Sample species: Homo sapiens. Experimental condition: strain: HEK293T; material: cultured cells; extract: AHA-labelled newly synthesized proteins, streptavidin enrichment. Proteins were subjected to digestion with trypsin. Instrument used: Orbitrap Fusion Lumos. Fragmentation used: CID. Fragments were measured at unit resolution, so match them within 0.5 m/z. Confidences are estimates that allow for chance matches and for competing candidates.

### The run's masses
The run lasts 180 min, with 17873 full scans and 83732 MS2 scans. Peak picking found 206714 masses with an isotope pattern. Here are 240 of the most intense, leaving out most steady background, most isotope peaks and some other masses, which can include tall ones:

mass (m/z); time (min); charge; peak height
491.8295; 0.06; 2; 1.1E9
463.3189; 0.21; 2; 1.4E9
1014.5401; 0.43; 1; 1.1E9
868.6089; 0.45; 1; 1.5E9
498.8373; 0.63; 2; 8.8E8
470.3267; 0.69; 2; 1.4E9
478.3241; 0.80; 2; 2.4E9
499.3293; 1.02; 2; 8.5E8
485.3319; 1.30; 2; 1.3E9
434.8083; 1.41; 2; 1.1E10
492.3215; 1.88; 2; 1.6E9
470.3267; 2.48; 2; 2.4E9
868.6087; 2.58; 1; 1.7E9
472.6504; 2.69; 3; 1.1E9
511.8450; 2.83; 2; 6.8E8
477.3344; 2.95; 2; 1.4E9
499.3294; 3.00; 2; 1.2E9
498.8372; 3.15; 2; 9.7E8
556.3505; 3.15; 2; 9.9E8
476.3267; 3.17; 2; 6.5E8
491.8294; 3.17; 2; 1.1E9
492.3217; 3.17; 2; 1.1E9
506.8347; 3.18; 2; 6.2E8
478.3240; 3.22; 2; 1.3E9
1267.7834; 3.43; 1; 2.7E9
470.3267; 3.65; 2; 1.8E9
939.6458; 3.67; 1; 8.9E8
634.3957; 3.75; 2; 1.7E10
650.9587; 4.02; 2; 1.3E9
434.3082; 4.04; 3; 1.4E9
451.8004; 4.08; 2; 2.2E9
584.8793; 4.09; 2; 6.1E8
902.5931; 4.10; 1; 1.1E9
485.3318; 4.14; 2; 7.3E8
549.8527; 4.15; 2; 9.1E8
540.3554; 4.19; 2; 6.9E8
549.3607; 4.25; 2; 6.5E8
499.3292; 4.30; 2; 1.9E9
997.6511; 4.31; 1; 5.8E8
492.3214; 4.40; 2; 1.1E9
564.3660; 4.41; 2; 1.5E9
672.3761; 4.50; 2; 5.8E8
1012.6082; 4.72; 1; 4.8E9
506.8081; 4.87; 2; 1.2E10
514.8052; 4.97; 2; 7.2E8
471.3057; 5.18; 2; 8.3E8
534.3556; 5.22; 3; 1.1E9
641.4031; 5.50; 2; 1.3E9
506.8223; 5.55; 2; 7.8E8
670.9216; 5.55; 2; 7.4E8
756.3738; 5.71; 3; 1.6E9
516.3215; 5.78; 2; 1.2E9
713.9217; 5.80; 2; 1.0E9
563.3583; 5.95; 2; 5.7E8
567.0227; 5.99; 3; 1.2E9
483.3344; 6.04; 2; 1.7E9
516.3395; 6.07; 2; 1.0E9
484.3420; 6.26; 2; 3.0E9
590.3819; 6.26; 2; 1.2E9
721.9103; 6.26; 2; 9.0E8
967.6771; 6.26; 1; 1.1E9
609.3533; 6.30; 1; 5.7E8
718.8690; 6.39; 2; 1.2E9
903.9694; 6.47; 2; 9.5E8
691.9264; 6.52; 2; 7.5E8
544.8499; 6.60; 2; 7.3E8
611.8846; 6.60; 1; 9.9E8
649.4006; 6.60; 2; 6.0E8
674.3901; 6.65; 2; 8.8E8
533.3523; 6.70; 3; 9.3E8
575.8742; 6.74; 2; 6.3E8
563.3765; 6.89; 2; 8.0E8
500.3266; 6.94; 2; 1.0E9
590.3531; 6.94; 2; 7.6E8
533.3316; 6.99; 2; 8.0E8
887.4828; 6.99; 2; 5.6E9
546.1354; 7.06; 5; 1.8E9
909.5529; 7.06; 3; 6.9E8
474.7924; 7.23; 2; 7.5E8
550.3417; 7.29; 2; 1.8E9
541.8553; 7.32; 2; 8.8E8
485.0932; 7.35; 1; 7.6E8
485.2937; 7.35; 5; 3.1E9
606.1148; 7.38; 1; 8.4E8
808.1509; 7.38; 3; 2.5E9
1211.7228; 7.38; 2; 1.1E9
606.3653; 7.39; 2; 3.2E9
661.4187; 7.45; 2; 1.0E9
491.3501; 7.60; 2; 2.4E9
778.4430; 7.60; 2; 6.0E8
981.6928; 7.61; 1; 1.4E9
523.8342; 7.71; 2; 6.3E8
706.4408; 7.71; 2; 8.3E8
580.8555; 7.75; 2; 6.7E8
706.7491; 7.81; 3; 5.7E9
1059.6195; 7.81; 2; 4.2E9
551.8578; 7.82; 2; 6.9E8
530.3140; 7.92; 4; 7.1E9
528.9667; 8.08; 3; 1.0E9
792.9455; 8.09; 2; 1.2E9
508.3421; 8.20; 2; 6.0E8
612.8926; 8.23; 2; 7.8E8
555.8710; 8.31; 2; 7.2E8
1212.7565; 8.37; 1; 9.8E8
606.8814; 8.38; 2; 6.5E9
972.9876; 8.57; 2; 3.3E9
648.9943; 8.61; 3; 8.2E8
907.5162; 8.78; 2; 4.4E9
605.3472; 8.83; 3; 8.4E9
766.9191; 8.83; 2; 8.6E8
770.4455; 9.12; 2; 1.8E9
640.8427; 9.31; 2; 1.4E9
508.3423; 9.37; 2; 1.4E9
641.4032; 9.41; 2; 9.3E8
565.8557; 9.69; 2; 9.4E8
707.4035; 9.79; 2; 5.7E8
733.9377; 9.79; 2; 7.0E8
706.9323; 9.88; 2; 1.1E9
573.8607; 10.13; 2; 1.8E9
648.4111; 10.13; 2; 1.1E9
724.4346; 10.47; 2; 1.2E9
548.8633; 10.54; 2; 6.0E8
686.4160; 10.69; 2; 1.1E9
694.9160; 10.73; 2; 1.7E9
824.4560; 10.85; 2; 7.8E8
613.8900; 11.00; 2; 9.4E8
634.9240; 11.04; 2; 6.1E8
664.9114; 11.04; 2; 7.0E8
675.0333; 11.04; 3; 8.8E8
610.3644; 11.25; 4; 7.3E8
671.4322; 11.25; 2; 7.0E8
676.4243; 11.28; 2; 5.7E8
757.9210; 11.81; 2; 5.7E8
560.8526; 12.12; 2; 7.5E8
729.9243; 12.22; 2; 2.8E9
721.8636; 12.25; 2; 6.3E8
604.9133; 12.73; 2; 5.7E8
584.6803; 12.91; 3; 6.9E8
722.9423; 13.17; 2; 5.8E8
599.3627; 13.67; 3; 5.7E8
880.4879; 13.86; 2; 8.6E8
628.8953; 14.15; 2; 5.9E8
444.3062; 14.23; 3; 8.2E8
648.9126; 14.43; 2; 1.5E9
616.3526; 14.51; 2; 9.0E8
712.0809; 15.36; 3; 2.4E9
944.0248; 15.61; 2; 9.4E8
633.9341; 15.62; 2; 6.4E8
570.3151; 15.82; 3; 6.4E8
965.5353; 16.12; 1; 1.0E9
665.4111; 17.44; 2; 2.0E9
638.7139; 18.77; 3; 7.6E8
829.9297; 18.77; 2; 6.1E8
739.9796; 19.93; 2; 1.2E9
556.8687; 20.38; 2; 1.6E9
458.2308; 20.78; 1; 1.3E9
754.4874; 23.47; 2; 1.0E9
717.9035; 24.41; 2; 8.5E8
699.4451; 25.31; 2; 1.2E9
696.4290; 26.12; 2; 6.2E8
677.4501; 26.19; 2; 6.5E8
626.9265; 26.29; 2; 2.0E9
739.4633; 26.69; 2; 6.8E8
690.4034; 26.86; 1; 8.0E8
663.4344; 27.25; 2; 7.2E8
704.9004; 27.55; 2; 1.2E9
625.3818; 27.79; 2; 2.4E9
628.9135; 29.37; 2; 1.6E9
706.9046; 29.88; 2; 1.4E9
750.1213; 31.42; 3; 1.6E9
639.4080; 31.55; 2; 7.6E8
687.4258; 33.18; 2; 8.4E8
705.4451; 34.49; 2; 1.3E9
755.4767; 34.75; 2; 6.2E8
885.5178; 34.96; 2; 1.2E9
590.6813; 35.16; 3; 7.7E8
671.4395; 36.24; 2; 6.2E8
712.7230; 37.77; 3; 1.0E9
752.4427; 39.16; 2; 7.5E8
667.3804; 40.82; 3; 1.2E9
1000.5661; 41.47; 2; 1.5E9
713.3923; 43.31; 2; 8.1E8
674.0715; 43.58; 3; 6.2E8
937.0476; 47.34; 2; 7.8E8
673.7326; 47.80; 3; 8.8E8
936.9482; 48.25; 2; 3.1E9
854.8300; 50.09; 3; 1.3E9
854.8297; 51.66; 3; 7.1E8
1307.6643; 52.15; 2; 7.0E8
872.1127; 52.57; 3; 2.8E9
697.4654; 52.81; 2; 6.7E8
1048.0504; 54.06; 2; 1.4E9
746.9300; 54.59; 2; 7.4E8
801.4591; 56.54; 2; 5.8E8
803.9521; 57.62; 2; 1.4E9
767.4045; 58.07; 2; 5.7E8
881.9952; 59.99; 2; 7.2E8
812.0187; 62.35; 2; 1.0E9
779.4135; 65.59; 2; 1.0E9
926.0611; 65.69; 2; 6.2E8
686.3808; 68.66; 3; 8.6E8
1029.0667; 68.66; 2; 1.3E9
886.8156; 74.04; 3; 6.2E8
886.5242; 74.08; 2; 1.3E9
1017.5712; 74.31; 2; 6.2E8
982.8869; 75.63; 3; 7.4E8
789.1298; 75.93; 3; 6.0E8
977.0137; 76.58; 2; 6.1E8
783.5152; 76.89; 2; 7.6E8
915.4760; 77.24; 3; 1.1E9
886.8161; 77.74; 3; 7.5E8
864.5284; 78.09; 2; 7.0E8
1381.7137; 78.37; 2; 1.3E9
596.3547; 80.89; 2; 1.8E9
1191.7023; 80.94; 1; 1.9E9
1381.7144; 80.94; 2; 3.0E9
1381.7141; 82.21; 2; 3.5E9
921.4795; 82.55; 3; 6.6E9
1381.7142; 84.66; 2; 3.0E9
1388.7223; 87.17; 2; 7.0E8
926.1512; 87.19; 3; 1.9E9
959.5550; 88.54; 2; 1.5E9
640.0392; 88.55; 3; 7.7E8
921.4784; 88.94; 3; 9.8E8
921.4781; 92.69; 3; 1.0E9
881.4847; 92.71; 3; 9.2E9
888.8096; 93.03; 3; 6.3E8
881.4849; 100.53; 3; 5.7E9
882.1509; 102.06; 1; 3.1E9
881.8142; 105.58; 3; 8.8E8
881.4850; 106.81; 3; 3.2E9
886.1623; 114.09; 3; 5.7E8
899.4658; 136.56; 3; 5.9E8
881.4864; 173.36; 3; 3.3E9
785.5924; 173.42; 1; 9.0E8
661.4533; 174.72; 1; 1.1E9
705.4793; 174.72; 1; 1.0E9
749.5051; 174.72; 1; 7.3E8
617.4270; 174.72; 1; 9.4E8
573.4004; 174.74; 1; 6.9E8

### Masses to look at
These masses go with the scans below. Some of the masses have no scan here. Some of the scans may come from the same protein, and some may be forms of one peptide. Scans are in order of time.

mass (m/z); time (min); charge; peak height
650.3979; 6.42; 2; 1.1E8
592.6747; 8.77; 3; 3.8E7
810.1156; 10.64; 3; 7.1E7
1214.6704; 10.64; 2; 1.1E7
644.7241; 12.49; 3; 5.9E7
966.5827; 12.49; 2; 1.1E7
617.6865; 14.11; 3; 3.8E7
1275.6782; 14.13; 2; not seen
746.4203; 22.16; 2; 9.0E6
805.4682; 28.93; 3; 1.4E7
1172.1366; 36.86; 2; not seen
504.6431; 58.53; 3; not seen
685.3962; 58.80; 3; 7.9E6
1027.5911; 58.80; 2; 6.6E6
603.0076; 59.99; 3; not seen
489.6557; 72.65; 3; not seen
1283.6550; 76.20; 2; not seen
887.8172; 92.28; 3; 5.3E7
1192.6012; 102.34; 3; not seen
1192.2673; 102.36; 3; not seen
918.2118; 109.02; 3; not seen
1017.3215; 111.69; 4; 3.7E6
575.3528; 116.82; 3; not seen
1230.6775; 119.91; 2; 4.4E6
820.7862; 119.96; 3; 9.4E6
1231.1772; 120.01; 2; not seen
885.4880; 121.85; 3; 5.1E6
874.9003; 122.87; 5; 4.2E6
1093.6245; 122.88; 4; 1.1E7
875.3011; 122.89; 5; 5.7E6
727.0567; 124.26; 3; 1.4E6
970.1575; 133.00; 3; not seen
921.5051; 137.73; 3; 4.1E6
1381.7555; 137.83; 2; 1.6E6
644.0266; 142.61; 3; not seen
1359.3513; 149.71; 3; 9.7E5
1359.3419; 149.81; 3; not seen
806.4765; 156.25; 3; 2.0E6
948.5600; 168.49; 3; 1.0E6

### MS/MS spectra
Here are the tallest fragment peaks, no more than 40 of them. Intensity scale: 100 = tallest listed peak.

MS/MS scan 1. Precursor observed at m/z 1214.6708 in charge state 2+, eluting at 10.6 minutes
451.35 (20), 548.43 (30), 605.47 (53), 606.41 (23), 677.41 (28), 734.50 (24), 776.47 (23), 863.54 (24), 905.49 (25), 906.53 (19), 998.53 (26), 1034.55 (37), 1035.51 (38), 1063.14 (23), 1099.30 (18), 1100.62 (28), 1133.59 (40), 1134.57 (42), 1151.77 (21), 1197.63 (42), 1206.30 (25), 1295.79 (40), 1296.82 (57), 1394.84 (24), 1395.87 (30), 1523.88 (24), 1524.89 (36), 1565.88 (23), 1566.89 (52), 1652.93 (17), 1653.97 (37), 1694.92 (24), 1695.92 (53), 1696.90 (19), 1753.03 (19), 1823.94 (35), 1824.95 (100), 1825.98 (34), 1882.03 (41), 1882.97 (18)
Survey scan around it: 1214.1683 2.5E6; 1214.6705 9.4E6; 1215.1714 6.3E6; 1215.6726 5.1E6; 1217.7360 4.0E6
Peptide: [TMTpro]-ENEVEEVK[TMTpro]EEGPK[TMTpro] - very high
Source protein: SERPINE1 mRNA-binding protein 1 (SERBP1, Q8NC51)
Explained peaks:
m/z 451.35: y1
m/z 548.43: y2 or b2
m/z 605.47: y3
m/z 606.41: y3 isotope
m/z 677.41: b3
m/z 734.50: y4
m/z 776.47: b4
m/z 863.54: y5
m/z 905.49: b5
m/z 906.53: b5 isotope
m/z 998.53: y12++
m/z 1034.55: b6
m/z 1133.59: b7
m/z 1295.79: y6
m/z 1394.84: y7
m/z 1523.88: y8
m/z 1565.88: b8
m/z 1652.93: y9
m/z 1694.92: b9
m/z 1823.94: b10

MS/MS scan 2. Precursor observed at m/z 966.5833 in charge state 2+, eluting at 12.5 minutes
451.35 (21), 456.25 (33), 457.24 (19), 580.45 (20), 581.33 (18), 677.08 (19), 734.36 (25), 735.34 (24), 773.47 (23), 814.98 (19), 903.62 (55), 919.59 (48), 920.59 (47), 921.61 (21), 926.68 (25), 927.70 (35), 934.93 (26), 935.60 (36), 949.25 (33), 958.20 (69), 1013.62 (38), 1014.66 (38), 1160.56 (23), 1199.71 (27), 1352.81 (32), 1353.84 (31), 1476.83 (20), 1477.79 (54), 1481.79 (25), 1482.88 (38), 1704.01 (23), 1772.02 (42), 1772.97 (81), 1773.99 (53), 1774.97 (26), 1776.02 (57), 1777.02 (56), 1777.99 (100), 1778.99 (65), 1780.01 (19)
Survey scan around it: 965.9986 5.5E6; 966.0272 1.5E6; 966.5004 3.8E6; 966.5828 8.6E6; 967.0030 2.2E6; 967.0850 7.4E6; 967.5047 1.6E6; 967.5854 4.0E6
Peptide: [TMTpro]-FEK[TMTpro]PLEEK[TMTpro] - high
Source protein: SERPINE1 mRNA-binding protein 1 (SERBP1, Q8NC51)
Explained peaks:
m/z 451.35: y1
m/z 580.45: y2
m/z 919.59: y5
m/z 1013.62: b3
m/z 1352.81: b6
m/z 1353.84: b6 isotope
m/z 1481.79: b7

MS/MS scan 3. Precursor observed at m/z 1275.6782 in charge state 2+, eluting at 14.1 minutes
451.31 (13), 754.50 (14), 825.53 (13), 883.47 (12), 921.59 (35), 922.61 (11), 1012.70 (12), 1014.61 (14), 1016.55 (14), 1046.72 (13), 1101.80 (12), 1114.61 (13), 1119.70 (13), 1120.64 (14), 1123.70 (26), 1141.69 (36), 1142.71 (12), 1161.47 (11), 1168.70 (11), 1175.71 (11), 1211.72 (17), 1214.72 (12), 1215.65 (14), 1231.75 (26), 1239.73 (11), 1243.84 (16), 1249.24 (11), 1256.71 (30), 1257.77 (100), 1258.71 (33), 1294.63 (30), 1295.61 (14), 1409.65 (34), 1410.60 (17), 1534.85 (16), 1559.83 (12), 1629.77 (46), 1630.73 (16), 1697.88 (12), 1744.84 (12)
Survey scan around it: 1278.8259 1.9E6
Peptide: [TMTpro]-TGLYNYYDDEK[TMTpro]EK[TMTpro] - very high
Source protein: Serpin H1 (SERPINH1, P50454)
Explained peaks:
m/z 451.31: y1
m/z 825.53: a5
m/z 1012.70: y3
m/z 1016.55: b6
m/z 1123.70: y4-H2O
m/z 1141.69: y4
m/z 1142.71: y4 isotope
m/z 1239.73: y5-NH3
m/z 1256.71: y5
m/z 1294.63: b8
m/z 1295.61: b8 isotope
m/z 1409.65: b9
m/z 1410.60: b9 isotope
m/z 1534.85: y7
m/z 1697.88: y8

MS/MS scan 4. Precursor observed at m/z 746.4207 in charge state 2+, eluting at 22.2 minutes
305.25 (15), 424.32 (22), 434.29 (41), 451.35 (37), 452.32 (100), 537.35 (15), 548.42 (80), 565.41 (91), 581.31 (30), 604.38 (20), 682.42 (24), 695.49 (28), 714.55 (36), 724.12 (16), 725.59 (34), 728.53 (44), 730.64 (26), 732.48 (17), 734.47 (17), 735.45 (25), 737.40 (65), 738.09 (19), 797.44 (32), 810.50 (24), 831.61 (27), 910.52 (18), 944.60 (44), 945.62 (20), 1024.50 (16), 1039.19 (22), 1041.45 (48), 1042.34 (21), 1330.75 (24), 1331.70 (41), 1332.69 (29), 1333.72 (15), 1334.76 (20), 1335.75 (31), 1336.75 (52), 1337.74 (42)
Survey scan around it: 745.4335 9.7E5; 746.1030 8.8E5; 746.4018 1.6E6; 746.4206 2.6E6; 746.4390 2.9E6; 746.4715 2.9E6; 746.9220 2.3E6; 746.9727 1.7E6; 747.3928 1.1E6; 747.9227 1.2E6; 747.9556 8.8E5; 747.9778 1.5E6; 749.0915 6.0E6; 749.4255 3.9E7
Peptide: [TMTpro]-YVDDIMK[TMTpro] - very high
Source protein: ELMO domain-containing protein 2 (ELMOD2, Q8IZ81)
Explained peaks:
m/z 434.29: y1-NH3
m/z 451.35: y1
m/z 565.41: y2-NH3
m/z 682.42: b3
m/z 695.49: y3
m/z 737.40: prec-H2O++
m/z 797.44: b4
m/z 810.50: y4
m/z 910.52: b5
m/z 1024.50: y6
m/z 1041.45: b6
m/z 1042.34: b6 isotope

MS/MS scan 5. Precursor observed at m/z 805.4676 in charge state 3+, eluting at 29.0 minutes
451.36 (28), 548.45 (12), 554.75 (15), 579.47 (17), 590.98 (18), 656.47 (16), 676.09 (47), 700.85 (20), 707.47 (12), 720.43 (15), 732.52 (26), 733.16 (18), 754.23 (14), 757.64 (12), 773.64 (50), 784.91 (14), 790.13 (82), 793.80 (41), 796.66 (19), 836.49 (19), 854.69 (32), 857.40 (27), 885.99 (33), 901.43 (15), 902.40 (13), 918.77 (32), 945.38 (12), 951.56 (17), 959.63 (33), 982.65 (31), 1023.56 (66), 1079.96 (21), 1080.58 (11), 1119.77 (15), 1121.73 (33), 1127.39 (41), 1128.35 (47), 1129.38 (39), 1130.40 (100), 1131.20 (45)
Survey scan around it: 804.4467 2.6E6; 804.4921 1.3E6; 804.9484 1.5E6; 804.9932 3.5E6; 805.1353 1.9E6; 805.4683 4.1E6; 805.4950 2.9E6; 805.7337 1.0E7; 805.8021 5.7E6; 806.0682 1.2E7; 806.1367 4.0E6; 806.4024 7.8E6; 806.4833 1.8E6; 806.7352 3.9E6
Peptide: [TMTpro]-K[TMTpro]LEELELDEQQK[TMTpro] - very high
Source protein: Dual specificity mitogen-activated protein kinase kinase 2 (MAP2K2, P36507)
Explained peaks:
m/z 451.36: y1
m/z 554.75: b4++
m/z 579.47: y2
m/z 676.09: b6++
m/z 707.47: y3
m/z 732.52: b7++
m/z 790.13: b8++
m/z 836.49: y4
m/z 854.69: b9++
m/z 918.77: b10++
m/z 951.56: y5
m/z 982.65: b11++

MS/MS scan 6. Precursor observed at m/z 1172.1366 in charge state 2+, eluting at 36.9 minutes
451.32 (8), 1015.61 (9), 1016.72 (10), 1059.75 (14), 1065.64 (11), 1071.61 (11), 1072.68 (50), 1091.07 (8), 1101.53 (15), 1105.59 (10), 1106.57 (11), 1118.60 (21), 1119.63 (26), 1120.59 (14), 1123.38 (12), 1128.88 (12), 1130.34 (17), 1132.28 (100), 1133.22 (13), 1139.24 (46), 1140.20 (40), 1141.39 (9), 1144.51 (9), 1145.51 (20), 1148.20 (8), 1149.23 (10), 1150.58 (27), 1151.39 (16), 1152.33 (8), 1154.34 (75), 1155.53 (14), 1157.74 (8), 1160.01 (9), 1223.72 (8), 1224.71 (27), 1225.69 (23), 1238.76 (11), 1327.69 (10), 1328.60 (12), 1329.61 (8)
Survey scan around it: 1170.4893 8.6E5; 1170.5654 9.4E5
Peptide: [TMTpro]-PTPGSRLGAPENSGISTLER - very low; alternatively [TMTpro]-LSEENIDSSAGNGVLTK[TMTpro] selected as M+1 - very low; alternatively [TMTpro]-LSEENIDSSAGN[Deamidated]GVLTK[TMTpro] - very low
Explained peaks (top candidate):
m/z 1105.59: y10
m/z 1238.76: b10

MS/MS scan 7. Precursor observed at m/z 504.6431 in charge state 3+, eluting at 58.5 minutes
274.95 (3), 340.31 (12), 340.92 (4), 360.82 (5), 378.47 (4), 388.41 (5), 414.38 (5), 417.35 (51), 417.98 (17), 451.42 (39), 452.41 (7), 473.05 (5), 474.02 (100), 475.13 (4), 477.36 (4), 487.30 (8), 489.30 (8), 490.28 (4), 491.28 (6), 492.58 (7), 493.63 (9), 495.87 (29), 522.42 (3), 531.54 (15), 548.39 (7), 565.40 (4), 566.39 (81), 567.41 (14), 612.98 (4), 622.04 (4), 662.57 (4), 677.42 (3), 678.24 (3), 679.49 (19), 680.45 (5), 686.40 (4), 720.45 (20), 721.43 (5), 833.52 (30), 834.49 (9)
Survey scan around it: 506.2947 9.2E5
Peptide: [TMTpro]-M[Oxidation]IGPIIDK[TMTpro] selected as M+1 - moderate; alternatively [TMTpro]-MENRLLK[TMTpro] - very low
Explained peaks (top candidate):
m/z 340.31: y3++
m/z 451.42: y1
m/z 474.02: y6++
m/z 565.40: b2
m/z 566.39: y2
m/z 567.41: y2 isotope
m/z 679.49: y3
m/z 680.45: y3 isotope

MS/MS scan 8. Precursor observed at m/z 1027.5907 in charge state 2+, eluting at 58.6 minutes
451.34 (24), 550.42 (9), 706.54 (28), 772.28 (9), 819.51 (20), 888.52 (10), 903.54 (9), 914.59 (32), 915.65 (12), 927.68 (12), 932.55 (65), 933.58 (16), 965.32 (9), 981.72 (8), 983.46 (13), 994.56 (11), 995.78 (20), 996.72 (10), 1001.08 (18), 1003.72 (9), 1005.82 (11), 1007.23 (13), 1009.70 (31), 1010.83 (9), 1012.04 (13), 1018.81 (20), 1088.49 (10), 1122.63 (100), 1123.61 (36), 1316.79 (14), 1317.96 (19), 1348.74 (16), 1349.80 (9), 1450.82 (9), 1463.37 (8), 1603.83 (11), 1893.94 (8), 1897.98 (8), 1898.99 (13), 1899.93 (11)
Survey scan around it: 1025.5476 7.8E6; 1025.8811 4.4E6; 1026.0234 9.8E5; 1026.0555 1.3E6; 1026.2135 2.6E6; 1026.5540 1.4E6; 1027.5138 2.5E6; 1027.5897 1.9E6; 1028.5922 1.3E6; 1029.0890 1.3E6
Peptide: [TMTpro]-AEVNTIPGFDGVVK[TMTpro] - high
Source protein: Propionyl-CoA carboxylase alpha chain, mitochondrial (PCCA, P05165)
Explained peaks:
m/z 451.34: y1
m/z 550.42: y2
m/z 706.54: y4
m/z 819.51: b5
m/z 914.59: b6-H2O
m/z 915.65: b6-H2O isotope
m/z 932.55: b6
m/z 933.58: b6 isotope
m/z 1018.81: prec-H2O++
m/z 1122.63: y8
m/z 1123.61: y8 isotope
m/z 1348.74: b10
m/z 1349.80: b10 isotope
m/z 1450.82: y11
m/z 1603.83: b13

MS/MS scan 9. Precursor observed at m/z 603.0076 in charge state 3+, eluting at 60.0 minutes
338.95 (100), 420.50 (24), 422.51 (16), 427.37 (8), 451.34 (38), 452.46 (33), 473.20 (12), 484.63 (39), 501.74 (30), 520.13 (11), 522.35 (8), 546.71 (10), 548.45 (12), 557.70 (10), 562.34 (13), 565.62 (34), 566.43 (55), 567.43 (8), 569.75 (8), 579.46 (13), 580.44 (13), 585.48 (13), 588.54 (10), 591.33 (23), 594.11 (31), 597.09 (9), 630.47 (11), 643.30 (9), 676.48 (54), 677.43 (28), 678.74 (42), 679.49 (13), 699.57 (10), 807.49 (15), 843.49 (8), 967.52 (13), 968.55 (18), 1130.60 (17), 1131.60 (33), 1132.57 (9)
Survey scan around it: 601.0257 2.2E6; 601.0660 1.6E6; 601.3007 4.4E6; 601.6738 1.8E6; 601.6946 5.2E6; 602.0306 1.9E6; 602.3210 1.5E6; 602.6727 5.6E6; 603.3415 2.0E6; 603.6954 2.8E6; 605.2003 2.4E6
Peptide: [TMTpro]-FWTEVYPGAK[TMTpro] selected as M+1 - high
Source protein: Ribosome biogenesis protein BMS1 homolog (BMS1, Q14692)
Explained peaks:
m/z 338.95: y4++
m/z 420.50: y5++
m/z 451.34: y1
m/z 484.63: b5++
m/z 522.35: y2
m/z 562.34: y3-NH3
m/z 565.62: b6++
m/z 579.46: y3
m/z 597.09: prec-H2O+++
m/z 643.30: b8++
m/z 676.48: y4
m/z 677.43: y4 isotope
m/z 678.74: b9++
m/z 967.52: b5
m/z 1130.60: b6

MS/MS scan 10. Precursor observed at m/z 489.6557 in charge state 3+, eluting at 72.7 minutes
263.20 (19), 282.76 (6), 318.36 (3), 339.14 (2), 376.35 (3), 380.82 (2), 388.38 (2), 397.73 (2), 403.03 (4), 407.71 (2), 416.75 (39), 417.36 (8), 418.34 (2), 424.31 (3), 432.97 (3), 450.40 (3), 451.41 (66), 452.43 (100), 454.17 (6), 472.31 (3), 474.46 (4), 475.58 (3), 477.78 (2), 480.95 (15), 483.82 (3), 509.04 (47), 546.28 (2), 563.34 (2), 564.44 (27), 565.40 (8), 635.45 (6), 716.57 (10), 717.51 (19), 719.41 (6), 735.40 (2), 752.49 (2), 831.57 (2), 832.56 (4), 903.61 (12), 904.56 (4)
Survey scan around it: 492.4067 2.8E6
Peptide: [TMTpro]-LFPGLAIK[TMTpro] - very high
Source protein: Kinesin-like protein KIF2C (KIF2C, Q99661)
Explained peaks:
m/z 282.76: y2++
m/z 318.36: y3++
m/z 416.75: b5++
m/z 418.34: b1
m/z 451.41: y1
m/z 509.04: b7++
m/z 564.44: y2
m/z 565.40: b2
m/z 635.45: y3
m/z 719.41: b4
m/z 832.56: b5
m/z 903.61: b6
m/z 904.56: b6 isotope

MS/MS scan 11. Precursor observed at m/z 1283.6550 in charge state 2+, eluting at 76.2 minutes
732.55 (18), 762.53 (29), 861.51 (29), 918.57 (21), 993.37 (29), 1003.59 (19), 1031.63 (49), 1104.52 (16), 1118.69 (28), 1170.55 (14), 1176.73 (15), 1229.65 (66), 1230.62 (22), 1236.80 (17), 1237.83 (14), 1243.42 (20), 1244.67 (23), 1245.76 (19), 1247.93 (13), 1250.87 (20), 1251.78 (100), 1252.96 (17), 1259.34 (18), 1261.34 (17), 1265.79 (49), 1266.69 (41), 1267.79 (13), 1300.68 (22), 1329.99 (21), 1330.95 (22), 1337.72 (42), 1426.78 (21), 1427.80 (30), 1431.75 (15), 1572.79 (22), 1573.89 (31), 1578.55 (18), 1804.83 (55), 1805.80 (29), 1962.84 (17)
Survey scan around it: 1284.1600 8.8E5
Peptide: [TMTpro]-SVIGTPEFMAPEMYEEK[TMTpro] - high
Source protein: Serine/threonine-protein kinase WNK4 (WNK4, Q96J92) (or a close relative)
Explained peaks:
m/z 762.53: b5
m/z 1003.59: y5
m/z 1229.65: y7
m/z 1230.62: y7 isotope
m/z 1300.68: y8
m/z 1337.72: b10
m/z 1431.75: y9
m/z 1804.83: y12
m/z 1805.80: y12 isotope
m/z 1962.84: y14

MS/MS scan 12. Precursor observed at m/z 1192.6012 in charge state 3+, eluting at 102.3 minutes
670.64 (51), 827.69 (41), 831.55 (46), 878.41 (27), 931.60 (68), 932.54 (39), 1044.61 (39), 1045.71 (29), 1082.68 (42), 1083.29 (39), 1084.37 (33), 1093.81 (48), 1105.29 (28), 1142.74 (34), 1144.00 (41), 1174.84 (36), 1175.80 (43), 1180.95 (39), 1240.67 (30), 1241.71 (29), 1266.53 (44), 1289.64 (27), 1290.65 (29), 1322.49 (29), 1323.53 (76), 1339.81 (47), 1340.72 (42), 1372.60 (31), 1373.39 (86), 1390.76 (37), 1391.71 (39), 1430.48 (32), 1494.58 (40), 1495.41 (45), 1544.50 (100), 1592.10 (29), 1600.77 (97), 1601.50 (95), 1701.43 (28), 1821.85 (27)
Peptide: [TMTpro]-LN[Deamidated]DHFPLVVWQTGSGTQTNMNVNEVISNR - moderate; alternatively [TMTpro]-LNDHFPLVVWQTGSGTQ[Deamidated]TNMNVNEVISNR - very low
Source protein: Fumarate hydratase, mitochondrial (FH, P07954)
Explained peaks (top candidate):
m/z 831.55: y7
m/z 878.41: b12++
m/z 1044.61: y9
m/z 1045.71: y9 isotope
m/z 1093.81: b17++
m/z 1142.74: b7
m/z 1144.00: b18++
m/z 1175.80: y10
m/z 1266.53: b20++
m/z 1289.64: y11
m/z 1322.49: y24++
m/z 1323.53: b21++
m/z 1373.39: b22++
m/z 1390.76: y12
m/z 1391.71: y12 isotope
m/z 1430.48: b23++
m/z 1544.50: b25++
m/z 1592.10: b26-H2O++
m/z 1600.77: b26++
m/z 1701.43: b28++

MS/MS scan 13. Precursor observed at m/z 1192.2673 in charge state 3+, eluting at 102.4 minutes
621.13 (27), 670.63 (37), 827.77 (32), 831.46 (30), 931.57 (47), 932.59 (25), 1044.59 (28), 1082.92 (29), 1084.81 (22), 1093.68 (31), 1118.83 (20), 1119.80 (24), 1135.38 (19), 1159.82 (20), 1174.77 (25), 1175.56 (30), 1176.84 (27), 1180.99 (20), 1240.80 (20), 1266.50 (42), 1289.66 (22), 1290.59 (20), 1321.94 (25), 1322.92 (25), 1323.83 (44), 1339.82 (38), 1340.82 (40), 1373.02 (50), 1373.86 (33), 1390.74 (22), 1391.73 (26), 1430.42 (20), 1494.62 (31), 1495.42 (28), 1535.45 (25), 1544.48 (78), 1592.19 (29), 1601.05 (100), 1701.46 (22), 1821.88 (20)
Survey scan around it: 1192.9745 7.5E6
Peptide: [TMTpro]-LNDHFPLVVWQTGSGTQTNMNVNEVISNR - high
Source protein: Fumarate hydratase, mitochondrial (FH, P07954)
Explained peaks:
m/z 621.13: b8++
m/z 670.63: b9++
m/z 827.77: b11++
m/z 831.46: y7
m/z 931.57: b5
m/z 932.59: b5 isotope
m/z 1044.59: y9
m/z 1118.83: y20++
m/z 1175.56: y10
m/z 1240.80: b8
m/z 1266.50: b20++
m/z 1289.66: y11
m/z 1290.59: y11 isotope
m/z 1322.92: y24++
m/z 1339.82: b9
m/z 1340.82: b9 isotope
m/z 1373.02: b22++
m/z 1390.74: y12
m/z 1494.62: b24++

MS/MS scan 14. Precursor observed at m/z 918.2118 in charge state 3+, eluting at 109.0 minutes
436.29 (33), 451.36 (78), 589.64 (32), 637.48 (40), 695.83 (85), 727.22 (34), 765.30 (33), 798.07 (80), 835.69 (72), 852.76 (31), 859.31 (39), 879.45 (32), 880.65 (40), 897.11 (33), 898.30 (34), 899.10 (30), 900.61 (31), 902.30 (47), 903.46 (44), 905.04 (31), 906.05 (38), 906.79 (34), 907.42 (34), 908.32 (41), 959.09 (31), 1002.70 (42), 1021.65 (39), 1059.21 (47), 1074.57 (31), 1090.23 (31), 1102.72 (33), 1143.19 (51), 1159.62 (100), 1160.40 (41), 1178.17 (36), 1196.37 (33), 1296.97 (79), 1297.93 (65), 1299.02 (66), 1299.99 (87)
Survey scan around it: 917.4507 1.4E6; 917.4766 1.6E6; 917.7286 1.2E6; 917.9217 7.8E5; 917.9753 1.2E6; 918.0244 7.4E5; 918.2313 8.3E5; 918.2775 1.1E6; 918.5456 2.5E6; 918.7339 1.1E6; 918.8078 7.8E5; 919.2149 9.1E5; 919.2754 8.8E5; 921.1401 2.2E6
Peptide: [TMTpro]-MPVIK[TMTpro]PDIANWELSVK[TMTpro] - high
Source protein: Propionyl-CoA carboxylase alpha chain, mitochondrial (PCCA, P05165)
Explained peaks:
m/z 436.29: b1
m/z 451.36: y1
m/z 589.64: b5++
m/z 637.48: y3
m/z 879.45: y5
m/z 1159.62: y15++

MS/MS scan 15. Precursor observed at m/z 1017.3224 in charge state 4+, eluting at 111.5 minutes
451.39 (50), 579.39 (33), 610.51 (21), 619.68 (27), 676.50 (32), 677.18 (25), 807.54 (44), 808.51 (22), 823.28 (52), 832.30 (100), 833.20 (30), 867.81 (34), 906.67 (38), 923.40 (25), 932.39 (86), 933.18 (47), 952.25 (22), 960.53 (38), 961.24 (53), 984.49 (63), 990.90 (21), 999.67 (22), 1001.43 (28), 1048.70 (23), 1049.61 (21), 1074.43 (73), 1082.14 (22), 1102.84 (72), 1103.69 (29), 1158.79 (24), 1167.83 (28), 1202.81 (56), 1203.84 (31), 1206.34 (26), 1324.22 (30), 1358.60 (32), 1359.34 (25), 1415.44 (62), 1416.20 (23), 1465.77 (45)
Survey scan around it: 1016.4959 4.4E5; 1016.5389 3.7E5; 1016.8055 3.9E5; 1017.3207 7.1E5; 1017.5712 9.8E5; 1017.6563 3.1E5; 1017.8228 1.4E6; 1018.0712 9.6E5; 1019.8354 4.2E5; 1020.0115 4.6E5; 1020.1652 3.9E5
Peptide: K[TMTpro]PVLPALTINPTIAEGPSPTSEGASEANLVDLQK[TMTpro] - moderate; alternatively [TMTpro]-KPVLPALTINPTIAEGPSPTSEGASEANLVDLQK[TMTpro] - very low
Source protein: Dual specificity mitogen-activated protein kinase kinase 2 (MAP2K2, P36507)
Explained peaks (top candidate):
m/z 451.39: y1
m/z 579.39: y2
m/z 619.68: b9++
m/z 676.50: b10++
m/z 807.54: y4
m/z 808.51: y4 isotope
m/z 832.30: b13++
m/z 867.81: b14++
m/z 906.67: y5
m/z 932.39: b15++
m/z 960.53: b16++
m/z 1074.43: y18++
m/z 1102.84: y19++
m/z 1202.81: y21++
m/z 1324.22: b24++
m/z 1358.60: y24++
m/z 1415.44: y25++

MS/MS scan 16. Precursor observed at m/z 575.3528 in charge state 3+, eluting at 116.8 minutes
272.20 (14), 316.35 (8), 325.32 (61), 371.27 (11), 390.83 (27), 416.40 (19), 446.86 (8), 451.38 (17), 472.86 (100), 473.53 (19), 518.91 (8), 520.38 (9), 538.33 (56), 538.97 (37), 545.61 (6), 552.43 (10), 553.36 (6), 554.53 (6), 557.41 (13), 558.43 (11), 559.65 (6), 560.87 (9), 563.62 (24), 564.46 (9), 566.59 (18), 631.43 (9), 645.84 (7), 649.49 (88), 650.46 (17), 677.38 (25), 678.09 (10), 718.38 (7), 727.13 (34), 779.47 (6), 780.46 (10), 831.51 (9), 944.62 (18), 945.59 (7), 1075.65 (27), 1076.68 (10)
Peptide: [TMTpro]-LWNLLMPTK[TMTpro] - very high
Source protein: ELMO domain-containing protein 2 (ELMOD2, Q8IZ81)
Explained peaks:
m/z 325.32: y3++
m/z 390.83: y4++
m/z 416.40: b4++
m/z 451.38: y1
m/z 472.86: b5++
m/z 538.33: b6++
m/z 552.43: y2
m/z 560.87: y7++
m/z 631.43: y3-H2O
m/z 649.49: y3
m/z 650.46: y3 isotope
m/z 718.38: b3
m/z 780.46: y4
m/z 831.51: b4
m/z 944.62: b5
m/z 945.59: b5 isotope
m/z 1075.65: b6
m/z 1076.68: b6 isotope

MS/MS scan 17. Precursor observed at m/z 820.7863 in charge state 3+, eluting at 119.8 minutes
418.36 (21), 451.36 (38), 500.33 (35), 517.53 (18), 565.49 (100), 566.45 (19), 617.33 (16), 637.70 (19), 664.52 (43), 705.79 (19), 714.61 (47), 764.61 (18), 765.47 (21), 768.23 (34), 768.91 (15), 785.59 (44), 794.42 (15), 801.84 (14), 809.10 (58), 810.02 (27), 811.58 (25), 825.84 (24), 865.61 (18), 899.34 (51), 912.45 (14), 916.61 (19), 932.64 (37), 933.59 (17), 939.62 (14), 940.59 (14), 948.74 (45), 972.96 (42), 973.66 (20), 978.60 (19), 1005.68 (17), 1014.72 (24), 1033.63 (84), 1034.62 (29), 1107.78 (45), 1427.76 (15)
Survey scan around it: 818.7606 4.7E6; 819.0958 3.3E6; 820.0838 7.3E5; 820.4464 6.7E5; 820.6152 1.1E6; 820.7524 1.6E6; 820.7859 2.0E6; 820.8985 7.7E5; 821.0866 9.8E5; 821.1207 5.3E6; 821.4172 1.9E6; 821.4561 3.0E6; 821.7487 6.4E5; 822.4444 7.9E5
Peptide: [TMTpro]-LPNGVFTPDFQEFVNK[TMTpro] - very high
Source protein: Dual specificity mitogen-activated protein kinase kinase 2 (MAP2K2, P36507)
Explained peaks:
m/z 418.36: b1
m/z 451.36: y1
m/z 517.53: b7++
m/z 565.49: y2
m/z 566.45: y2 isotope
m/z 664.52: y3
m/z 714.61: y9++
m/z 785.59: b5
m/z 811.58: y4
m/z 825.84: b12++
m/z 899.34: b13++
m/z 916.61: y13++
m/z 932.64: b6
m/z 933.59: b6 isotope
m/z 939.62: b14-H2O++
m/z 940.59: y5
m/z 948.74: b14++
m/z 973.66: y14++
m/z 1005.68: b15++ or a7
m/z 1033.63: b7
m/z 1034.62: b7 isotope
m/z 1427.76: y9

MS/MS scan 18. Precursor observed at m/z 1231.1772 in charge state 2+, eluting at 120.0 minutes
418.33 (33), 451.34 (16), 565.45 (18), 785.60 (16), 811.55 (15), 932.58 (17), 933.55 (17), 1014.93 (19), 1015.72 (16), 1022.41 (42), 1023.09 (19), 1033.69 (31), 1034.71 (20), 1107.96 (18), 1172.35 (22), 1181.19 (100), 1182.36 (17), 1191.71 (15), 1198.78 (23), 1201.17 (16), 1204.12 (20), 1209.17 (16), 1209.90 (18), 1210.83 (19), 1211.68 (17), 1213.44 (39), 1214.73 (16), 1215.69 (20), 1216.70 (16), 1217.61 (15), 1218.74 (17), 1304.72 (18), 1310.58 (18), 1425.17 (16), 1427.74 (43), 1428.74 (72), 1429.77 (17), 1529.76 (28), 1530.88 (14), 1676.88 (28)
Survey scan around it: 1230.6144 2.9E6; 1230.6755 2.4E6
Peptide: [TMTpro]-LPNGVFTPDFQEFVNK[TMTpro] selected as M+1 - moderate; alternatively [TMTpro]-LPNGVFTPDFQ[Deamidated]EFVNK[TMTpro] - very low
Source protein: Dual specificity mitogen-activated protein kinase kinase 2 (MAP2K2, P36507)
Explained peaks (top candidate):
m/z 418.33: b1
m/z 451.34: y1
m/z 565.45: y2
m/z 785.60: b5
m/z 811.55: y4
m/z 932.58: b6
m/z 1022.41: y15++
m/z 1033.69: b7
m/z 1034.71: b7 isotope
m/z 1215.69: y7
m/z 1216.70: y7 isotope
m/z 1427.74: y9

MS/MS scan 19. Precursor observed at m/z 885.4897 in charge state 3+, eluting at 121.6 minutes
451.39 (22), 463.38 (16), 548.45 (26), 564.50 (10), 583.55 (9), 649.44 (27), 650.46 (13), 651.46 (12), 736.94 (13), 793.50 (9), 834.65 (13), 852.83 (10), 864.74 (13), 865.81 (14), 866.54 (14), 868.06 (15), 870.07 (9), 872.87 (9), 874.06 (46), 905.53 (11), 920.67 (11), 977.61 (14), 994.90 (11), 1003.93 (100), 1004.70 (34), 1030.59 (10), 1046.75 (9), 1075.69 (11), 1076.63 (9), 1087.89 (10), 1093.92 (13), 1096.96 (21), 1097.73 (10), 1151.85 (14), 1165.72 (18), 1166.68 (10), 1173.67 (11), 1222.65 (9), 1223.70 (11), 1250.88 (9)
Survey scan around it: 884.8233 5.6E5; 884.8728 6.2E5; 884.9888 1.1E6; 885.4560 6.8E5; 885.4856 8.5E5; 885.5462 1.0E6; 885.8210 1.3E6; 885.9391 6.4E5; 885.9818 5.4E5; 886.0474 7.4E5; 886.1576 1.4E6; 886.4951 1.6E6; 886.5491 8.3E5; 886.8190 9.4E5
Peptide: not identified

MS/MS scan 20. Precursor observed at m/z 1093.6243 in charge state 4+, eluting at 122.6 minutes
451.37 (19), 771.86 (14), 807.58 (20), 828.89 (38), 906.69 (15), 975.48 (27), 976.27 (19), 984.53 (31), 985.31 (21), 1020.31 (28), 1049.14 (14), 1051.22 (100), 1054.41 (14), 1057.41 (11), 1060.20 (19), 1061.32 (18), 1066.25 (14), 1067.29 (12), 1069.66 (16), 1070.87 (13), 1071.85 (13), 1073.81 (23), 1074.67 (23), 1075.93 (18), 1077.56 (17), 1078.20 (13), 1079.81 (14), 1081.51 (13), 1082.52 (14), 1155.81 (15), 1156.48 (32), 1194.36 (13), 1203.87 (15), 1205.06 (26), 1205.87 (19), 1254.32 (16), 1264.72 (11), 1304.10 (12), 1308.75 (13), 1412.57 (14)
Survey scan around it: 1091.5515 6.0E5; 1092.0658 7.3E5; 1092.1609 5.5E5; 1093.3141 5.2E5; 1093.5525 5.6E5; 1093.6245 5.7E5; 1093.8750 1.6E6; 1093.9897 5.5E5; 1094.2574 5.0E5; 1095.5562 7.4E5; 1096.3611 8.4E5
Peptide: [TMTpro]-K[TMTpro]PVLPALTINPTIAEGPSPTSEGASEANLVDLQK[TMTpro] selected as M+1 - low; alternatively [TMTpro]-K[TMTpro]PVLPALTIN[Deamidated]PTIAEGPSPTSEGASEANLVDLQK[TMTpro] - very low
Source protein: Dual specificity mitogen-activated protein kinase kinase 2 (MAP2K2, P36507), if the peptide is right
Explained peaks (top candidate):
m/z 451.37: y1
m/z 771.86: b9++
m/z 807.58: y4
m/z 828.89: b10++
m/z 906.69: y5
m/z 984.53: b13++
m/z 1205.06: b18++ or y8
m/z 1304.10: b20++

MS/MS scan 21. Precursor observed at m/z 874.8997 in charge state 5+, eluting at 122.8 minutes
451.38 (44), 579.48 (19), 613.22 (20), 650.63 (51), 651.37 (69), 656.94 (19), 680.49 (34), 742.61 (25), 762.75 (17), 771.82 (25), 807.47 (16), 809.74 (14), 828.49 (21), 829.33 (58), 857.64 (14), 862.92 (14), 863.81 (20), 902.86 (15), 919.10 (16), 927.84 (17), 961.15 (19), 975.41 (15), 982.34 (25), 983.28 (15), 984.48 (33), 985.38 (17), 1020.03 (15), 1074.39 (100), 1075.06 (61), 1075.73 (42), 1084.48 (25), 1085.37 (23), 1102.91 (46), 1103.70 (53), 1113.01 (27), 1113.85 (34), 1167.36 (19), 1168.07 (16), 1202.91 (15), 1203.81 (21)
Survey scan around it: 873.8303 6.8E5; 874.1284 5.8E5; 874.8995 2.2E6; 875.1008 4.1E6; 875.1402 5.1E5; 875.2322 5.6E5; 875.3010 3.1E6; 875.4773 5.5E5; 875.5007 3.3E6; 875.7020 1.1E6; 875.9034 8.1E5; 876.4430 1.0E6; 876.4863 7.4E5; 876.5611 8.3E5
Peptide: [TMTpro]-K[TMTpro]PVLPALTINPTIAEGPSPTSEGASEANLVDLQK[TMTpro] - high
Source protein: Dual specificity mitogen-activated protein kinase kinase 2 (MAP2K2, P36507)
Explained peaks:
m/z 451.38: y1
m/z 579.48: y2
m/z 771.82: b9++
m/z 807.47: y4
m/z 828.49: b10++
m/z 927.84: b12++
m/z 982.34: y16++
m/z 984.48: b13++
m/z 1074.39: y18++
m/z 1084.48: b15++
m/z 1102.91: y19++
m/z 1113.01: b16++
m/z 1167.36: y20++
m/z 1202.91: y21++

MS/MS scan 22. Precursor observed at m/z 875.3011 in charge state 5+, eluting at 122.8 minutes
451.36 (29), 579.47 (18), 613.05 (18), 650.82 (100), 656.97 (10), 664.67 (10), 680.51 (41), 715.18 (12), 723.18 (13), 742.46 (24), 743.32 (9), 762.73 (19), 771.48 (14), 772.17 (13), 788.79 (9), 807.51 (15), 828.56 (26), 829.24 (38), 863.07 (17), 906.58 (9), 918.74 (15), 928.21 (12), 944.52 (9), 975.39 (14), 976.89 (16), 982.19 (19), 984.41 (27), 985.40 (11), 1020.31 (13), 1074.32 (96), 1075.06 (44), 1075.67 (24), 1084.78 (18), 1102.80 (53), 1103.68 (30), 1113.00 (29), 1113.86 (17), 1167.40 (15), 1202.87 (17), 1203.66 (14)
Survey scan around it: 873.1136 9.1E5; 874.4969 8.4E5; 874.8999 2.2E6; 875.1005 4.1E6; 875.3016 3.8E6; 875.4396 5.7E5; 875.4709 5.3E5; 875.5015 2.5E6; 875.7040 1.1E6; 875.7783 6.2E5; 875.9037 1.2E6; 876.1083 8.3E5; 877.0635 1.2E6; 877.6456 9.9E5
Peptide: [TMTpro]-K[TMTpro]PVLPALTINPTIAEGPSPTSEGASEANLVDLQK[TMTpro] selected as M+2 - low; alternatively [TMTpro]-K[TMTpro]PVLPALTIN[Deamidated]PTIAEGPSPTSEGASEANLVDLQK[TMTpro] selected as M+1 - low
Source protein: Dual specificity mitogen-activated protein kinase kinase 2 (MAP2K2, P36507)
Explained peaks (top candidate):
m/z 451.36: y1
m/z 579.47: y2
m/z 664.67: b7++
m/z 715.18: b8++
m/z 771.48: b9++
m/z 807.51: y4
m/z 828.56: b10++
m/z 906.58: y5
m/z 982.19: y16++
m/z 984.41: b13++
m/z 1074.32: y18++
m/z 1102.80: y19++
m/z 1113.00: b16++
m/z 1167.40: y20++
m/z 1202.87: y21++

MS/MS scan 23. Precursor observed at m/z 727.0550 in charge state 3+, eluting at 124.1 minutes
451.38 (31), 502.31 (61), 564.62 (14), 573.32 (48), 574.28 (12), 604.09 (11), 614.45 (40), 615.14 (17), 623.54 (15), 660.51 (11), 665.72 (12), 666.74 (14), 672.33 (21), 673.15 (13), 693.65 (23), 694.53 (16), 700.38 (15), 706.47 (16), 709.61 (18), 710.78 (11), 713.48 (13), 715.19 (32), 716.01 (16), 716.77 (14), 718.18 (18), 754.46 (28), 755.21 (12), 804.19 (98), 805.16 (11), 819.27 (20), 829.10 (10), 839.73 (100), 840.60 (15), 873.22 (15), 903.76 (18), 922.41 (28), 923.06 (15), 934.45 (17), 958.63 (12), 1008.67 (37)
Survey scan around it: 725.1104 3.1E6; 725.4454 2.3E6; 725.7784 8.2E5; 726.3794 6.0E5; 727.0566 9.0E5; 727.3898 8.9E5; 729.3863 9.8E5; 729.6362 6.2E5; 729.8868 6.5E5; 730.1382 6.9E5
Peptide: [TMTpro]-VVNEVLSTVDFVAPDDR - high
Source protein: tRNA-dihydrouridine(20) synthase [NAD(P)+]-like (DUS2, Q9NX74)
Explained peaks:
m/z 502.31: y4
m/z 573.32: y5
m/z 574.28: y5 isotope
m/z 614.45: b9-H2O++
m/z 623.54: b9++
m/z 672.33: y6
m/z 754.46: b11++
m/z 804.19: b12++
m/z 819.27: y7
m/z 839.73: b13++
m/z 934.45: y8
m/z 958.63: b6

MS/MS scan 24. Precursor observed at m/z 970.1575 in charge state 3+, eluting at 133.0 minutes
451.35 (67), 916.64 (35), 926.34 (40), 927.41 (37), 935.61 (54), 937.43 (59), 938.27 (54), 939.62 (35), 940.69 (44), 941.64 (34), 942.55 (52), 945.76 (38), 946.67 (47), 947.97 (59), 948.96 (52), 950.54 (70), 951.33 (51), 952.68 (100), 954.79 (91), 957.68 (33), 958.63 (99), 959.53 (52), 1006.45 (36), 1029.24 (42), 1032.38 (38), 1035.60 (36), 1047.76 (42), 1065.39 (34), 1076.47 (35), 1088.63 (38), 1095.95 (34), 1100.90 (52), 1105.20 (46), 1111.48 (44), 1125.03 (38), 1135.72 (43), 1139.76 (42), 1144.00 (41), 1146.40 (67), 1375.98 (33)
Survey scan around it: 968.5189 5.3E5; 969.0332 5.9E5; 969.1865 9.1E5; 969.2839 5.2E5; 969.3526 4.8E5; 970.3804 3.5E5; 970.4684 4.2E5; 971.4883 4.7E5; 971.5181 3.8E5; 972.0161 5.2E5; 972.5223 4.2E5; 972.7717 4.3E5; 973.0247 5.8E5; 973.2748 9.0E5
Peptide: [TMTpro]-EFDRHSGSDRSSFSHYSGLK[TMTpro] selected as M+1 - moderate
Source protein: SERPINE1 mRNA-binding protein 1 (SERBP1, Q8NC51), if the peptide is right
Explained peaks:
m/z 451.35: y1
m/z 916.64: y14++
m/z 950.54: b14++
m/z 1076.47: b6
m/z 1100.90: b16++
m/z 1144.00: b17++

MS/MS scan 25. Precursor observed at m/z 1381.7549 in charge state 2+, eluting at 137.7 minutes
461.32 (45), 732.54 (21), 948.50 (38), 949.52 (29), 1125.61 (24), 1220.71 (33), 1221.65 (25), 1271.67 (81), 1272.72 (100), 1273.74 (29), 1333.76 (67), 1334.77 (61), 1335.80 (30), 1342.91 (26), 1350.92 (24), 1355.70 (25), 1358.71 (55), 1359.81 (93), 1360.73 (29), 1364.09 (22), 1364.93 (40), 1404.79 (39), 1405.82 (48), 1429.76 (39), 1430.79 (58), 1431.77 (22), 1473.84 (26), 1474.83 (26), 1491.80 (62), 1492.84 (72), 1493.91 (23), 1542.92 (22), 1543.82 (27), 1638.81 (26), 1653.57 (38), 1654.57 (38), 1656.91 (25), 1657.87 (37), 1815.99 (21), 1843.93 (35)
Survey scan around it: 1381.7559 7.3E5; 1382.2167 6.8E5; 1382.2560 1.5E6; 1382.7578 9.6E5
Peptide: [TMTpro]-LNVTSTWNLASPLLSVSVDGTQR - high
Source protein: Propionyl-CoA carboxylase alpha chain, mitochondrial (PCCA, P05165)
Explained peaks:
m/z 461.32: y4
m/z 732.54: b4
m/z 948.50: y9
m/z 949.52: y9 isotope
m/z 1220.71: b8
m/z 1221.65: b8 isotope
m/z 1271.67: y12
m/z 1333.76: b9
m/z 1334.77: b9 isotope
m/z 1358.71: y13
m/z 1404.79: b10
m/z 1429.76: y14
m/z 1473.84: b11-H2O
m/z 1474.83: b11-NH3
m/z 1491.80: b11
m/z 1542.92: y15
m/z 1638.81: y16-H2O
m/z 1656.91: y16

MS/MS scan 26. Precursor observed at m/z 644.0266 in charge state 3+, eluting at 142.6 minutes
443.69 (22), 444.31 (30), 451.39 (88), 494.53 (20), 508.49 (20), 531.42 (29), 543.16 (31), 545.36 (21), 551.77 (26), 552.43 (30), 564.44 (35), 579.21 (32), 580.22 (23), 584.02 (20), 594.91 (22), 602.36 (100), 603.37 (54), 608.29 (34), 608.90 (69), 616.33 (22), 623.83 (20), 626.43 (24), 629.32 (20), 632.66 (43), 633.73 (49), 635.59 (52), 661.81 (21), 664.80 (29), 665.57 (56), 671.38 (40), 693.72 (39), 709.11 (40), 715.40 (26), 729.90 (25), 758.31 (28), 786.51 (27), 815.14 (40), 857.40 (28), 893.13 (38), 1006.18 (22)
Peptide: not identified

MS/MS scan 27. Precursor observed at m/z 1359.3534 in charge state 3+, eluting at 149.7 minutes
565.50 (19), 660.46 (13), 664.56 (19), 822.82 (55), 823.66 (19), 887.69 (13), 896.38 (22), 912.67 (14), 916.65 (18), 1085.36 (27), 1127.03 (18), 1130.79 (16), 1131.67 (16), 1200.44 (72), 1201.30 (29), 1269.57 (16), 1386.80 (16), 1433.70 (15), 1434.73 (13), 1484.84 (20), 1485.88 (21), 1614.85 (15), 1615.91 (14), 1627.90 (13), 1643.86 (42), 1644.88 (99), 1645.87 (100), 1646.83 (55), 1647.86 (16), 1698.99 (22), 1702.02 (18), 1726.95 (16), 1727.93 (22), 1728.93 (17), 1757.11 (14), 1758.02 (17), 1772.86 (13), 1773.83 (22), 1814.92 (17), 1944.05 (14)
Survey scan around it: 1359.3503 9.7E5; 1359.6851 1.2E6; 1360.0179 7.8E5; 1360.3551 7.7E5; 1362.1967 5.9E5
Peptide: [TMTpro]-EIIQQGPDWLELSEMTEQPDYDLETFVNK[TMTpro] - high
Source protein: Kinesin-like protein KIF2C (KIF2C, Q99661)
Explained peaks:
m/z 565.50: y2
m/z 660.46: b3
m/z 664.56: y3
m/z 822.82: y11++
m/z 912.67: y5
m/z 916.65: b5
m/z 1269.57: y8
m/z 1484.84: b10
m/z 1485.88: b10 isotope
m/z 1627.90: y11-NH3
m/z 1644.88: y11
m/z 1645.87: y11 isotope
m/z 1698.99: a12
m/z 1726.95: b12
m/z 1772.86: y12

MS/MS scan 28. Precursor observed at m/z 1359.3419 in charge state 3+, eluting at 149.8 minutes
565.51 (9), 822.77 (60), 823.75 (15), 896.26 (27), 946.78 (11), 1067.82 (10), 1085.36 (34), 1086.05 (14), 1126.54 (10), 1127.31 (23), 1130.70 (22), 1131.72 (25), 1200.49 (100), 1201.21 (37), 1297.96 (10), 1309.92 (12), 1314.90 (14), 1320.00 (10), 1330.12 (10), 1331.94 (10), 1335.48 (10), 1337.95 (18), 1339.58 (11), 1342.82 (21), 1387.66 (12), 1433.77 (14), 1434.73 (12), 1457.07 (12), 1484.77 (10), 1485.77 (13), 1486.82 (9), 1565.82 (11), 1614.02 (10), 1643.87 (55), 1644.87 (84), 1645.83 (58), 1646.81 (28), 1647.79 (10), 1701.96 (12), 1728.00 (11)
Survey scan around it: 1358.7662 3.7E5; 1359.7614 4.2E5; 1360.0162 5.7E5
The same precursor as scan 27 and at about the same time. Shared peaks include that scan's b10, y2, y11 and y11++.
Peptide: [TMTpro]-EIIQQGPDWLELSEMTEQPDYDLETFVNK[TMTpro] - low
Source protein: Kinesin-like protein KIF2C (KIF2C, Q99661), if the peptide is right
Explained peaks:
m/z 565.51: y2
m/z 822.77: y11++
m/z 1067.82: y15++
m/z 1484.77: b10
m/z 1614.02: b11
m/z 1644.87: y11
m/z 1645.83: y11 isotope

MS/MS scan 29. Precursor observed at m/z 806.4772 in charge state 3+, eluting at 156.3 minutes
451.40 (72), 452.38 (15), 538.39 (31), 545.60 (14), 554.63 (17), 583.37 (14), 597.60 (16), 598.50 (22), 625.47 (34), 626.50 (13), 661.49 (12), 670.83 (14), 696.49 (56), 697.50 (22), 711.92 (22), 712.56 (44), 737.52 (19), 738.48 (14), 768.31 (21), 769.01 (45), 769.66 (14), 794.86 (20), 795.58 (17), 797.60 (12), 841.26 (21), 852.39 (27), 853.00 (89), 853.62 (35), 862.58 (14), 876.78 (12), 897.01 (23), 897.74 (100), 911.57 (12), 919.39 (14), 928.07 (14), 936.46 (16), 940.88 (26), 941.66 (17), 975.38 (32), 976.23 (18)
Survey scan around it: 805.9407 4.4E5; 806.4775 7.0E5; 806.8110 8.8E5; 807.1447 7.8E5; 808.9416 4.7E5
Peptide: [TMTpro]-VVAVYGTLSDLLSVASSK[TMTpro] - high
Source protein: BTB/POZ domain-containing protein KCTD9 (KCTD9, Q7L273)
Explained peaks:
m/z 451.40: y1
m/z 452.38: y1 isotope
m/z 538.39: y2
m/z 625.47: y3
m/z 626.50: y3 isotope
m/z 696.49: y4
m/z 697.50: y4 isotope
m/z 711.92: b11++
m/z 712.56: y11++
m/z 795.58: y5
m/z 897.01: b15++
m/z 940.88: b16++
m/z 975.38: b17-H2O++

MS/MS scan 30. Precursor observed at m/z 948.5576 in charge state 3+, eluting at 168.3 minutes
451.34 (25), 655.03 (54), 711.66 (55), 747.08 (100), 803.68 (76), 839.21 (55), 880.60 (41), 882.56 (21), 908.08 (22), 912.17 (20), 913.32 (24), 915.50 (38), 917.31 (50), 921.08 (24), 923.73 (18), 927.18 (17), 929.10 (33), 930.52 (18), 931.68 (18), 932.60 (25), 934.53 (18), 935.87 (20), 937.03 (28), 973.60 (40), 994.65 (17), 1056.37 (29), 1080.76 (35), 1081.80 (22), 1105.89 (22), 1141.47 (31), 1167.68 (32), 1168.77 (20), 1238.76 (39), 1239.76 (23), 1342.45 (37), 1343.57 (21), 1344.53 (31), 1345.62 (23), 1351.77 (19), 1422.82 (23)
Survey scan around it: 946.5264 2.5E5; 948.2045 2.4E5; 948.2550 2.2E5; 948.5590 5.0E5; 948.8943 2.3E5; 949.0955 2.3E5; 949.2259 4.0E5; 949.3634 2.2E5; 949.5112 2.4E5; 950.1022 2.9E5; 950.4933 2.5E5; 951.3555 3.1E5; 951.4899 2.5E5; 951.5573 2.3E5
Peptide: [TMTpro]-SEK[TMTpro]NQLLAIASSLFVAFQLR - very high
Source protein: Propionyl-CoA carboxylase alpha chain, mitochondrial (PCCA, P05165)
Explained peaks:
m/z 655.03: b6++
m/z 711.66: b7++
m/z 747.08: b8++
m/z 803.68: b9++
m/z 839.21: b10++
m/z 880.60: y7
m/z 882.56: b11++
m/z 917.31: b12-H2O++
m/z 973.60: b13-H2O++
m/z 1056.37: b14++
m/z 1080.76: y9
m/z 1081.80: y9 isotope
m/z 1105.89: b15++
m/z 1141.47: b16++
m/z 1167.68: y10
m/z 1168.77: y10 isotope
m/z 1238.76: y11
m/z 1239.76: y11 isotope
m/z 1351.77: y12
m/z 1422.82: y13

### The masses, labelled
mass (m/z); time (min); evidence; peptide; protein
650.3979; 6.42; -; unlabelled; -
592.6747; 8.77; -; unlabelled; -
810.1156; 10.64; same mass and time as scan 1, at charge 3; [TMTpro]-ENEVEEVK[TMTpro]EEGPK[TMTpro]; SERBP1
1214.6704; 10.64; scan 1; [TMTpro]-ENEVEEVK[TMTpro]EEGPK[TMTpro]; SERBP1
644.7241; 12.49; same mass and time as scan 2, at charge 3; [TMTpro]-FEK[TMTpro]PLEEK[TMTpro]; SERBP1
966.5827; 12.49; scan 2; [TMTpro]-FEK[TMTpro]PLEEK[TMTpro]; SERBP1
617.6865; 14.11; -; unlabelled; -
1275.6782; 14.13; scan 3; [TMTpro]-TGLYNYYDDEK[TMTpro]EK[TMTpro]; SERPINH1
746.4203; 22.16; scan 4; [TMTpro]-YVDDIMK[TMTpro]; ELMOD2
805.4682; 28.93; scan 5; [TMTpro]-K[TMTpro]LEELELDEQQK[TMTpro]; MAP2K2
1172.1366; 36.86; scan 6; [TMTpro]-PTPGSRLGAPENSGISTLER (only a guess); -
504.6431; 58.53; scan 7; [TMTpro]-M[Oxidation]IGPIIDK[TMTpro] selected as M+1 (uncertain); -
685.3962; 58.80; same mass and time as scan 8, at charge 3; [TMTpro]-AEVNTIPGFDGVVK[TMTpro]; PCCA
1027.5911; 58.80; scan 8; [TMTpro]-AEVNTIPGFDGVVK[TMTpro]; PCCA
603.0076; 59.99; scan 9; [TMTpro]-FWTEVYPGAK[TMTpro] selected as M+1; BMS1
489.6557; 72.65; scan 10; [TMTpro]-LFPGLAIK[TMTpro]; KIF2C
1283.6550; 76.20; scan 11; [TMTpro]-SVIGTPEFMAPEMYEEK[TMTpro]; WNK4 (or a close relative)
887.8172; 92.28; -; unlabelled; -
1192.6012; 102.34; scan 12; [TMTpro]-LN[Deamidated]DHFPLVVWQTGSGTQTNMNVNEVISNR (site uncertain); FH
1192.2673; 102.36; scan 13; [TMTpro]-LNDHFPLVVWQTGSGTQTNMNVNEVISNR; FH
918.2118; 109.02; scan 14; [TMTpro]-MPVIK[TMTpro]PDIANWELSVK[TMTpro]; PCCA
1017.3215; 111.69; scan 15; K[TMTpro]PVLPALTINPTIAEGPSPTSEGASEANLVDLQK[TMTpro] (site uncertain); MAP2K2
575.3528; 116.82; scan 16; [TMTpro]-LWNLLMPTK[TMTpro]; ELMOD2
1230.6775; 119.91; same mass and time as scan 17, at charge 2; [TMTpro]-LPNGVFTPDFQEFVNK[TMTpro]; MAP2K2
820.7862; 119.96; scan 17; [TMTpro]-LPNGVFTPDFQEFVNK[TMTpro]; MAP2K2
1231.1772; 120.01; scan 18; [TMTpro]-LPNGVFTPDFQEFVNK[TMTpro] selected as M+1 (uncertain); MAP2K2
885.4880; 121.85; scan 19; unlabelled; -
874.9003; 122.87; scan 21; [TMTpro]-K[TMTpro]PVLPALTINPTIAEGPSPTSEGASEANLVDLQK[TMTpro]; MAP2K2
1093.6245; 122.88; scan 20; [TMTpro]-K[TMTpro]PVLPALTINPTIAEGPSPTSEGASEANLVDLQK[TMTpro] selected as M+1 (only a guess); MAP2K2, if the peptide is right
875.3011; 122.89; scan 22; [TMTpro]-K[TMTpro]PVLPALTINPTIAEGPSPTSEGASEANLVDLQK[TMTpro] selected as M+2 (uncertain); MAP2K2
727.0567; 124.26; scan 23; [TMTpro]-VVNEVLSTVDFVAPDDR; DUS2
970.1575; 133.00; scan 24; [TMTpro]-EFDRHSGSDRSSFSHYSGLK[TMTpro] selected as M+1 (uncertain); SERBP1, if the peptide is right
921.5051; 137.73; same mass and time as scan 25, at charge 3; [TMTpro]-LNVTSTWNLASPLLSVSVDGTQR; PCCA
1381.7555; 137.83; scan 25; [TMTpro]-LNVTSTWNLASPLLSVSVDGTQR; PCCA
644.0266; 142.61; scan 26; unlabelled; -
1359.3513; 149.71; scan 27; [TMTpro]-EIIQQGPDWLELSEMTEQPDYDLETFVNK[TMTpro]; KIF2C
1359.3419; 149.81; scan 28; [TMTpro]-EIIQQGPDWLELSEMTEQPDYDLETFVNK[TMTpro] (uncertain); KIF2C, if the peptide is right
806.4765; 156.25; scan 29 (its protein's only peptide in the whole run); [TMTpro]-VVAVYGTLSDLLSVASSK[TMTpro]; KCTD9 (rests on one peptide)
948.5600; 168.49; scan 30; [TMTpro]-SEK[TMTpro]NQLLAIASSLFVAFQLR; PCCA

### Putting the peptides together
- Scans 1 and 2: 2 peptides of SERPINE1 mRNA-binding protein 1 (SERBP1, Q8NC51). These scans cover residues 138-145 and 274-286 of its 408 residues. Scan 24 may belong here too.
- Scans 4 and 16: 2 peptides of ELMO domain-containing protein 2 (ELMOD2, Q8IZ81). These scans cover residues 73-79 and 134-142 of its 293 residues.
- Scans 5, 15, 17, 18, 21 and 22: 3 peptides of Dual specificity mitogen-activated protein kinase kinase 2 (MAP2K2, P36507). These scans cover residues 6-51 and 333-348 of its 400 residues. Scan 20 may belong here too.
- Scans 8, 14, 25 and 30: 4 peptides of Propionyl-CoA carboxylase alpha chain, mitochondrial (PCCA, P05165). These scans cover residues 187-200, 520-539, 549-564 and 590-612 of its 728 residues.
- Scans 10 and 27: 2 peptides of Kinesin-like protein KIF2C (KIF2C, Q99661). These scans cover residues 11-18 and 654-682 of its 725 residues. Scan 28 may belong here too.